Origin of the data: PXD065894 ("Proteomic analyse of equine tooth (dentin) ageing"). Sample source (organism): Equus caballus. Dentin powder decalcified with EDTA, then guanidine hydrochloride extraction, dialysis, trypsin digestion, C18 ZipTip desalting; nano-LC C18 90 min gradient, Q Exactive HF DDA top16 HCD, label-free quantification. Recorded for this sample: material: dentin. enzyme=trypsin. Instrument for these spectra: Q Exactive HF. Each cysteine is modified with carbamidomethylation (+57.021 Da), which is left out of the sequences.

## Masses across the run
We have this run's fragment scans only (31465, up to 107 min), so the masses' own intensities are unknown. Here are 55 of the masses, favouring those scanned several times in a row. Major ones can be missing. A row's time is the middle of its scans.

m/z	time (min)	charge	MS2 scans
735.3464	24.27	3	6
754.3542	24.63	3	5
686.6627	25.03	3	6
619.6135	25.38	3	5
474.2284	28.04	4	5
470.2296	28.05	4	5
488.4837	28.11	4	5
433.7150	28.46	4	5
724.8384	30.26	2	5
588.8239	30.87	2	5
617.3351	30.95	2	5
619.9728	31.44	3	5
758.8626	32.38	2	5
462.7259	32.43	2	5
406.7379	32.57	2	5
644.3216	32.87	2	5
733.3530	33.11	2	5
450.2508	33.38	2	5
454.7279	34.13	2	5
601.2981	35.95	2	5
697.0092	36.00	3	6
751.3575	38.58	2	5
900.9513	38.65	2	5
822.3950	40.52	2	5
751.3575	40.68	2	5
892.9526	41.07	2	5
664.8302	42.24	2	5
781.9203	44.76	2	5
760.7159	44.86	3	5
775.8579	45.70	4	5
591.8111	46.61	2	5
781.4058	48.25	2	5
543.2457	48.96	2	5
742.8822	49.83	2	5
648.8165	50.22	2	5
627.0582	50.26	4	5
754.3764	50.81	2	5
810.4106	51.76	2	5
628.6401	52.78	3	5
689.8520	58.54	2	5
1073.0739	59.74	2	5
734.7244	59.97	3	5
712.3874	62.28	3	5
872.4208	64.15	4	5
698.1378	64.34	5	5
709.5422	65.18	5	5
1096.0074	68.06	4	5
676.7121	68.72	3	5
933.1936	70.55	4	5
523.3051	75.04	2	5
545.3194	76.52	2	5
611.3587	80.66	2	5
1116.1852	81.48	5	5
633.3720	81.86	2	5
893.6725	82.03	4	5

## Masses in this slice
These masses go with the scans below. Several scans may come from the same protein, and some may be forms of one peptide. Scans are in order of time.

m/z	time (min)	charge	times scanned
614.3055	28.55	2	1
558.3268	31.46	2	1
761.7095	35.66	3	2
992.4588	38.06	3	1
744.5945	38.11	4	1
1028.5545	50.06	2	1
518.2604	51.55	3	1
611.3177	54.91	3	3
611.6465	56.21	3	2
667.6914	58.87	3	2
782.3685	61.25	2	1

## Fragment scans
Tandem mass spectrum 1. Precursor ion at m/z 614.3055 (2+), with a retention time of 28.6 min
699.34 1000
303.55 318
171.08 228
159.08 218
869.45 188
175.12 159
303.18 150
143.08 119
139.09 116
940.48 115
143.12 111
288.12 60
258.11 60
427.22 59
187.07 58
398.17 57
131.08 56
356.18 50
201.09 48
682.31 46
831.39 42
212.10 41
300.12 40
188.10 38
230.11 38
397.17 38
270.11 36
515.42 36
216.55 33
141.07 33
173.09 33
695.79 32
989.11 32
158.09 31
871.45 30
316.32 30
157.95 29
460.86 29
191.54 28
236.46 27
Proposed sequence: TGEAGLP[Oxidation]GPEGAR [65%]
From: Collagen type XXII alpha 1 chain (COL22A1, A0A9L0R018), if the peptide is right
Peak identities:
m/z 175.12: y1
m/z 303.18: y3
m/z 869.45: y9
m/z 940.48: y10
m/z 159.08: b2
m/z 288.12: b3
m/z 158.09: y1-17
m/z 682.31: y7-17
m/z 141.07: b2-18
m/z 270.11: b3-18
m/z 398.17: b5-18
m/z 131.08: a2
m/z 143.08: internal P[Oxidation]G-28
m/z 171.08: internal P[Oxidation]G
m/z 173.09: internal EA-28
m/z 187.07: internal GE
m/z 201.09: internal EA
m/z 258.11: internal GEA
m/z 397.17: internal P[Oxidation]GPE

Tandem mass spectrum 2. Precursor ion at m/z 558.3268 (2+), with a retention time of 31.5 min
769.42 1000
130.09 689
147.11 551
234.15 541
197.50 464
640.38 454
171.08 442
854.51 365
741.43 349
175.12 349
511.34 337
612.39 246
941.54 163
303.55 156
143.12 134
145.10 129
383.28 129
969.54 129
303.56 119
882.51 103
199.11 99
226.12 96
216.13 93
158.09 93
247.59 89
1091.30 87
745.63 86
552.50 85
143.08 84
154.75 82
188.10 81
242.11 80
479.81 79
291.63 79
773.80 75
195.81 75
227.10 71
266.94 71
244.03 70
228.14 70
Proposed sequence: RLIQEELSK [98%]
From: Collagen type XXII alpha 1 chain (COL22A1, A0A9L0R018)
Peak identities:
m/z 147.11: y1
m/z 234.15: y2
m/z 383.28: b3
m/z 511.34: b4
m/z 640.38: b5
m/z 769.42: b6
m/z 882.51: b7
m/z 969.54: b8
m/z 130.09: y1-17
m/z 216.13: y2-18
m/z 612.39: a5
m/z 741.43: a6
m/z 854.51: a7
m/z 941.54: a8

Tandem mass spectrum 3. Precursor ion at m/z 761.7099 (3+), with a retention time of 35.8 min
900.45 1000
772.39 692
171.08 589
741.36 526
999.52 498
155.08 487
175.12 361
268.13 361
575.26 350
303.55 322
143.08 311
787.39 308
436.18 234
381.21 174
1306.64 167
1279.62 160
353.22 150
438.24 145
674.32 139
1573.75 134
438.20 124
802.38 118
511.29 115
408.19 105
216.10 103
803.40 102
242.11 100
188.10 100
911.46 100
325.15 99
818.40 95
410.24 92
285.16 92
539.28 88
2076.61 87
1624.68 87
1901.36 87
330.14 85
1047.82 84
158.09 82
Proposed sequence: GSQGPP[Oxidation]GLP[Oxidation]GPP[Oxidation]GHVGAP[Oxidation]GLQGER [35%]
From: Collagen type XXII alpha 1 chain (COL22A1, A0A9L0R018), if the peptide is right
Peak identities:
m/z 175.12: y1
m/z 772.39: y7
m/z 900.45: y9
m/z 999.52: y10
m/z 1306.64: y13
m/z 1573.75: y16
m/z 787.39: y16^2
m/z 330.14: b4
m/z 158.09: y1-17
m/z 242.11: internal GAP[Oxidation]
m/z 268.13: internal GPP[Oxidation]
m/z 325.15: internal GPP[Oxidation]G
m/z 381.21: internal PP[Oxidation]GL
m/z 438.20: internal P[Oxidation]GPP[Oxidation]G
m/z 575.26: internal P[Oxidation]GPP[Oxidation]GH

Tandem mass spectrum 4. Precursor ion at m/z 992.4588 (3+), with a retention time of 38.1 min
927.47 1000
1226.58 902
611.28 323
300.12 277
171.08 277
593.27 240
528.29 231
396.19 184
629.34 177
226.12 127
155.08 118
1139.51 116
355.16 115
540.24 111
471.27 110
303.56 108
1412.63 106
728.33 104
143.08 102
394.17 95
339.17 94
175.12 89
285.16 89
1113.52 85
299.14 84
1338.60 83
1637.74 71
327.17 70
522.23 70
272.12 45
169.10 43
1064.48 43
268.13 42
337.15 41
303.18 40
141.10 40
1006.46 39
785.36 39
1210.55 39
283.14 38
Proposed sequence: GPP[Oxidation]GASGAP[Oxidation]GPQGFQGPAGEP[Oxidation]GEP[Oxidation]GQTGPAGAR [65%]; GP[Oxidation]PGASGAP[Oxidation]GPQGFQGPAGEP[Oxidation]GEP[Oxidation]GQTGPAGAR [5%]
From: Collagen type I alpha 2 chain (COL1A2, F6RTI8), if the peptide is right
Peak identities, taking the likeliest candidate:
m/z 175.12: y1
m/z 303.18: y3
m/z 471.27: y5
m/z 528.29: y6
m/z 629.34: y7
m/z 927.47: y10
m/z 1113.52: y12
m/z 1226.58: y13
m/z 1412.63: y15
m/z 1637.74: y18
m/z 155.08: b2
m/z 268.13: b3
m/z 396.19: b5
m/z 540.24: b7
m/z 611.28: b8
m/z 1006.46: b12
m/z 1210.55: b14
m/z 1338.60: b15
m/z 522.23: b7-18
m/z 593.27: b8-18
m/z 141.10: internal PA-28
m/z 143.08: internal P[Oxidation]G-28
m/z 169.10: internal PA
m/z 171.08: internal P[Oxidation]G
m/z 226.12: internal PQ
m/z 283.14: internal GPQ
m/z 299.14: internal P[Oxidation]GQ
m/z 300.12: internal GEP[Oxidation]
m/z 327.17: internal TGPA
m/z 339.17: internal PP[Oxidation]GA
m/z 355.16: internal PAGE

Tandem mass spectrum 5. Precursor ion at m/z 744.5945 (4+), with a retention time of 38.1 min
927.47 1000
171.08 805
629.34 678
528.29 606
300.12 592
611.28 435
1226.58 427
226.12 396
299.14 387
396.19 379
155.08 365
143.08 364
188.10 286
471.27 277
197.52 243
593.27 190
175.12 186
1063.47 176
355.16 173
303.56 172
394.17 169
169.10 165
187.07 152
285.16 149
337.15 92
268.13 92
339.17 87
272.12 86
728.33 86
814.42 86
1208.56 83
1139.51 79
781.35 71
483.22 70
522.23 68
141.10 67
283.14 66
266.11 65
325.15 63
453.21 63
Proposed sequence: GPP[Oxidation]GASGAP[Oxidation]GPQGFQGPAGEP[Oxidation]GEP[Oxidation]GQTGPAGAR [35%]
From: Collagen type I alpha 2 chain (COL1A2, F6RTI8), if the peptide is right
Peak identities:
m/z 175.12: y1
m/z 471.27: y5
m/z 528.29: y6
m/z 629.34: y7
m/z 814.42: y9
m/z 927.47: y10
m/z 1226.58: y13
m/z 155.08: b2
m/z 268.13: b3
m/z 325.15: b4
m/z 396.19: b5
m/z 483.22: b6
m/z 611.28: b8
m/z 781.35: b10
m/z 1063.47: b13
m/z 1208.56: y13-18
m/z 522.23: b7-18
m/z 593.27: b8-18
m/z 141.10: internal PA-28
m/z 143.08: internal P[Oxidation]G-28
m/z 169.10: internal PA
m/z 171.08: internal P[Oxidation]G
m/z 187.07: internal GE
m/z 226.12: internal PQ
m/z 283.14: internal GPQ
m/z 299.14: internal P[Oxidation]GQ
m/z 300.12: internal GEP[Oxidation]
m/z 339.17: internal PP[Oxidation]GA
m/z 355.16: internal PAGE
m/z 453.21: internal P[Oxidation]GPQG

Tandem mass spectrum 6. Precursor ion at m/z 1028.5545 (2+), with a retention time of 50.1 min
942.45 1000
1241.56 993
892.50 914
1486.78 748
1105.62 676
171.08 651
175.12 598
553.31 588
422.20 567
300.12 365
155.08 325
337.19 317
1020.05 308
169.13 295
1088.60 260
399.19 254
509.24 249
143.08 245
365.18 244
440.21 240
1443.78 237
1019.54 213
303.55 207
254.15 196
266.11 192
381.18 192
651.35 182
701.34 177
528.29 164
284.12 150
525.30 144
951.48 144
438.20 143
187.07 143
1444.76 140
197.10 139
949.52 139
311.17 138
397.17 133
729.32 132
Proposed sequence: EGPVGLP[Oxidation]GIDGRPGPIGPAGAR [40%]
From: Collagen type I alpha 2 chain (COL1A2, F6RTI8), if the peptide is right
Peak identities:
m/z 175.12: y1
m/z 528.29: y6
m/z 892.50: y10
m/z 1105.62: y12
m/z 553.31: y12^2
m/z 187.07: b2
m/z 284.12: b3
m/z 440.21: b5
m/z 951.48: b10
m/z 1088.60: y12-17
m/z 1486.78: y16-17
m/z 266.11: b3-18
m/z 365.18: b4-18
m/z 422.20: b5-18
m/z 1019.54: precursor-18^2
m/z 143.08: internal P[Oxidation]G-28
m/z 155.08: internal GP
m/z 171.08: internal P[Oxidation]G
m/z 254.15: internal GPV
m/z 311.17: internal GPVG
m/z 399.19: internal P[Oxidation]GID
m/z 1020.05: precursor-18^2 M+1

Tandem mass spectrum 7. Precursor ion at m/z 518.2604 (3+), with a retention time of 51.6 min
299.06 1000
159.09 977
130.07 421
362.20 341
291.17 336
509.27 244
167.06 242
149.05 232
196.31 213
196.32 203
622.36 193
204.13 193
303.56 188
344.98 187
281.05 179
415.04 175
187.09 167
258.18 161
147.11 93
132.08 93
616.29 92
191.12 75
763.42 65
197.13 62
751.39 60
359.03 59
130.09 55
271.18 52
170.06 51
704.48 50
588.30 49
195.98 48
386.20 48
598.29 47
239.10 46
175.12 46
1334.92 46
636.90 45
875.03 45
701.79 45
Proposed sequence: KAADETWELFASGK [99%]
From: Transthyretin (TTR, F6UL68)
Peak identities:
m/z 147.11: y1
m/z 204.13: y2
m/z 291.17: y3
m/z 362.20: y4
m/z 509.27: y5
m/z 622.36: y6
m/z 751.39: y7
m/z 271.18: b3
m/z 386.20: b4
m/z 616.29: b6
m/z 130.09: y1-17
m/z 598.29: b6-18
m/z 588.30: a6
m/z 159.09: imm(W)

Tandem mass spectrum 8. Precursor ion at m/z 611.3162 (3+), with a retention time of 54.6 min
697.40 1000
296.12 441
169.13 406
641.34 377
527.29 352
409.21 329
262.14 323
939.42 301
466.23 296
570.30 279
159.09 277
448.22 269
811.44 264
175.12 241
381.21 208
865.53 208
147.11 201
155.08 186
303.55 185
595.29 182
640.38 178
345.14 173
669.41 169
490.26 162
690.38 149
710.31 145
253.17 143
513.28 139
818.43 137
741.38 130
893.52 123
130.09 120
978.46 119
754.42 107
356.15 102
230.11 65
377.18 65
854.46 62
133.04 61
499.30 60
Proposed sequence: LREQLGPVTQDFWDK [99%]
From: Apolipoprotein A-I (APOA1, A0A9L0RR06)
Peak identities:
m/z 147.11: y1
m/z 262.14: y2
m/z 448.22: y3
m/z 595.29: y4
m/z 710.31: y5
m/z 939.42: y7
m/z 527.29: b4
m/z 640.38: b5
m/z 697.40: b6
m/z 893.52: b8
m/z 130.09: y1-17
m/z 253.17: b2-17
m/z 499.30: a4
m/z 669.41: a6
m/z 865.53: a8
m/z 155.08: internal GP
m/z 230.11: internal TQ
m/z 345.14: internal TQD
m/z 159.09: imm(W)

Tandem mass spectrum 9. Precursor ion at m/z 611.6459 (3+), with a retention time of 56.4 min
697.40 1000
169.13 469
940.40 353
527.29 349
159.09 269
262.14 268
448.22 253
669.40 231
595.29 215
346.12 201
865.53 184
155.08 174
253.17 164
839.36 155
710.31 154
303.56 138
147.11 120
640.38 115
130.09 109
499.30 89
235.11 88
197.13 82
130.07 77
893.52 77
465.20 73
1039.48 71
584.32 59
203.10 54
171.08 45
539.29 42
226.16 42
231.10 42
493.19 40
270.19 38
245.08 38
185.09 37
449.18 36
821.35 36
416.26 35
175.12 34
Relative to scan 8, the neutral mass is about 0.99 Da heavier. Shared peaks include scan 8's b5, b6, b8, y1, y2, y3, y4 and y5. Moved by the same mass: that scan's y7 to 940.40.
Proposed sequence: LREQLGPVTQ[Deamidated]DFWDK [99%]
From: Apolipoprotein A-I (APOA1, A0A9L0RR06)
Peak identities:
m/z 147.11: y1
m/z 262.14: y2
m/z 448.22: y3
m/z 595.29: y4
m/z 710.31: y5
m/z 839.36: y6
m/z 940.40: y7
m/z 1039.48: y8
m/z 270.19: b2
m/z 527.29: b4
m/z 640.38: b5
m/z 697.40: b6
m/z 893.52: b8
m/z 130.09: y1-17
m/z 821.35: y6-18
m/z 253.17: b2-17
m/z 499.30: a4
m/z 669.40: a6
m/z 865.53: a8
m/z 155.08: internal GP
m/z 169.13: internal PV-28
m/z 197.13: internal PV
m/z 203.10: internal TQ[Deamidated]-28
m/z 231.10: internal TQ[Deamidated]
m/z 245.08: internal Q[Deamidated]D
m/z 346.12: internal TQ[Deamidated]D
m/z 449.18: internal DFW
m/z 493.19: internal TQ[Deamidated]DF
m/z 159.09: imm(W)

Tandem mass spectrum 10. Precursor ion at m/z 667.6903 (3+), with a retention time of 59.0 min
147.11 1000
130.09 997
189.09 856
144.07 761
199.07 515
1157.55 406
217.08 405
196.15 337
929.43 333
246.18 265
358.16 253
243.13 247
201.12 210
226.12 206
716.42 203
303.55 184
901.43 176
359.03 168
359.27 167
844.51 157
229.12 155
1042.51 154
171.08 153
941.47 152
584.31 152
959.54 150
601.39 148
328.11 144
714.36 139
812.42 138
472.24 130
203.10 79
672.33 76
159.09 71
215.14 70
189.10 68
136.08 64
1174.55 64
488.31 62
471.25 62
Proposed sequence: DTEGLRQELN[Deamidated]KDLELVK [99%]
From: Apolipoprotein A-I (APOA1, A0A9L0RR06)
Peak identities:
m/z 147.11: y1
m/z 246.18: y2
m/z 359.27: y3
m/z 488.31: y4
m/z 601.39: y5
m/z 716.42: y6
m/z 844.51: y7
m/z 959.54: y8
m/z 217.08: b2
m/z 672.33: b6
m/z 929.43: b8
m/z 1042.51: b9
m/z 1157.55: b10
m/z 130.09: y1-17
m/z 199.07: b2-18
m/z 328.11: b3-18
m/z 189.09: a2
m/z 901.43: a8
m/z 201.12: internal LN[Deamidated]-28
m/z 215.14: internal EL-28
m/z 229.12: internal LN[Deamidated]
m/z 243.13: internal EL
m/z 358.16: internal ELN[Deamidated]
m/z 472.24: internal LN[Deamidated]KD

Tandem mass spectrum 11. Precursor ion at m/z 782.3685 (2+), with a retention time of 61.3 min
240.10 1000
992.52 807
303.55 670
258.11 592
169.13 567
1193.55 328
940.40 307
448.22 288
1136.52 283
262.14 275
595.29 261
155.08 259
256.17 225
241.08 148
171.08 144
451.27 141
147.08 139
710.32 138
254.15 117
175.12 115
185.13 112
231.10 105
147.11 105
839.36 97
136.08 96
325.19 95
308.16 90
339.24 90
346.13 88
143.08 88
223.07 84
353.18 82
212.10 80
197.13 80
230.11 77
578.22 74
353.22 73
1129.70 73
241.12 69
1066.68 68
Compared with scan 9, this peptide measures about 269.19 Da lighter. Recurring here: scan 9's y1, y2, y3, y4, y5, y6 and y7. Moved by the same mass: that scan's b4 to 258.11 (b2 here).
Proposed sequence: EQLGPVTQ[Deamidated]DFWDK [99%]
From: Apolipoprotein A-I (APOA1, A0A9L0RR06)
Peak identities:
m/z 147.11: y1
m/z 262.14: y2
m/z 448.22: y3
m/z 595.29: y4
m/z 710.32: y5
m/z 839.36: y6
m/z 940.40: y7
m/z 1136.52: y9
m/z 1193.55: y10
m/z 258.11: b2
m/z 240.10: b2-18
m/z 241.08: b2-17
m/z 353.18: b3-18
m/z 230.11: a2
m/z 155.08: internal GP
m/z 169.13: internal PV-28
m/z 197.13: internal PV
m/z 231.10: internal TQ[Deamidated]
m/z 254.15: internal GPV
m/z 346.13: internal TQ[Deamidated]D

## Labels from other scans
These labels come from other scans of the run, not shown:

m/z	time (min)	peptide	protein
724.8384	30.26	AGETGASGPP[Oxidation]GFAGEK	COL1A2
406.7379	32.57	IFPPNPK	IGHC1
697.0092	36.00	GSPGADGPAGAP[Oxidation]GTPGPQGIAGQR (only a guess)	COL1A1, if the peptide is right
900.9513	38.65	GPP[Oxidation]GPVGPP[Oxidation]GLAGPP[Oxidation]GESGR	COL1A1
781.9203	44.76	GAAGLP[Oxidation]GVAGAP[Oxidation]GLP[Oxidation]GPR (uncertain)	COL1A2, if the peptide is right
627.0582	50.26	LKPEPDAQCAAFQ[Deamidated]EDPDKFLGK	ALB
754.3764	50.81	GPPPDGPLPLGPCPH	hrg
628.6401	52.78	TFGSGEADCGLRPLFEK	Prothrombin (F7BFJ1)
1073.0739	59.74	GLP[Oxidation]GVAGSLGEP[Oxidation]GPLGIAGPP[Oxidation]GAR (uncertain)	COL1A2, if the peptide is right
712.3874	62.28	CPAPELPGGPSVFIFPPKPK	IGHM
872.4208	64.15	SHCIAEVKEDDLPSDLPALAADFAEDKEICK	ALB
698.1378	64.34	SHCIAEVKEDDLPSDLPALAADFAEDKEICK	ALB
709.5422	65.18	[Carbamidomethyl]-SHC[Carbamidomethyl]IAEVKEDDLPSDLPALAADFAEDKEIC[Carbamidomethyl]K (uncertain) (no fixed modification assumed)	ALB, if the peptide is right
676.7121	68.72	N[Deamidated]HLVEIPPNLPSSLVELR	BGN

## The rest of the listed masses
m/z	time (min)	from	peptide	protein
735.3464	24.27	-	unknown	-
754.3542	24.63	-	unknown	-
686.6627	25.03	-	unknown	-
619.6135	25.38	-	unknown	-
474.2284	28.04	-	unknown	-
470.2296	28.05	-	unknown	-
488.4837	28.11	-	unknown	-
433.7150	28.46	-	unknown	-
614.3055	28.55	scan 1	TGEAGLP[Oxidation]GPEGAR (uncertain)	COL22A1, if the peptide is right
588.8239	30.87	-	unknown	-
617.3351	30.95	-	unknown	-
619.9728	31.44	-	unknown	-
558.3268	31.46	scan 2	RLIQEELSK	COL22A1
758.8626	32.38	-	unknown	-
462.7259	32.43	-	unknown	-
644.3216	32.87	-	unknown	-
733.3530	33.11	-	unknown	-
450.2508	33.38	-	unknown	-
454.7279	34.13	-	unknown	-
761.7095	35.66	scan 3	GSQGPP[Oxidation]GLP[Oxidation]GPP[Oxidation]GHVGAP[Oxidation]GLQGER (only a guess)	COL22A1, if the peptide is right
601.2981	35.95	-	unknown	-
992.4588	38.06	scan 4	GPP[Oxidation]GASGAP[Oxidation]GPQGFQGPAGEP[Oxidation]GEP[Oxidation]GQTGPAGAR (uncertain)	COL1A2, if the peptide is right
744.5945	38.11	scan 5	GPP[Oxidation]GASGAP[Oxidation]GPQGFQGPAGEP[Oxidation]GEP[Oxidation]GQTGPAGAR (only a guess)	COL1A2, if the peptide is right
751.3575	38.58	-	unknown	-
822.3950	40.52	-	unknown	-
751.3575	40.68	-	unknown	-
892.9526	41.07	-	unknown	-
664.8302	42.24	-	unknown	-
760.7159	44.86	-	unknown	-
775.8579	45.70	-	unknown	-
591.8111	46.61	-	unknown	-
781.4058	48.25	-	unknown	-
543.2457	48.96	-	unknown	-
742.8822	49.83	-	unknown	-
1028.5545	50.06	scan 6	EGPVGLP[Oxidation]GIDGRPGPIGPAGAR (only a guess)	COL1A2, if the peptide is right
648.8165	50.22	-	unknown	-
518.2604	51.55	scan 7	KAADETWELFASGK	TTR
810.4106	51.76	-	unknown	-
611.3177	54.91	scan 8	LREQLGPVTQDFWDK	APOA1
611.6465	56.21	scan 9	LREQLGPVTQ[Deamidated]DFWDK	APOA1
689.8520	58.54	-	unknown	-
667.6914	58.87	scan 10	DTEGLRQELN[Deamidated]KDLELVK	APOA1
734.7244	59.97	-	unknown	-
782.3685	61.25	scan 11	EQLGPVTQ[Deamidated]DFWDK	APOA1
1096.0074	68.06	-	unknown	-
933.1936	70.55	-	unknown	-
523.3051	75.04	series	probably a PEG-type polymer or detergent, in a series 44.026 Da apart in neutral mass	-
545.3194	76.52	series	probably a PEG-type polymer or detergent, in a series 44.026 Da apart in neutral mass	-
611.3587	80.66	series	probably a PEG-type polymer or detergent, in a series 44.026 Da apart in neutral mass	-
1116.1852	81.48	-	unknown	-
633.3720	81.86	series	probably a PEG-type polymer or detergent, in a series 44.026 Da apart in neutral mass	-
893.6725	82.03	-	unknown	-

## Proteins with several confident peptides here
- Scans 8, 9, 10 and 11: 3 peptides of Apolipoprotein A-I (APOA1, A0A9L0RR06). These scans cover residues 83-97 and 101-117 of its 251 residues.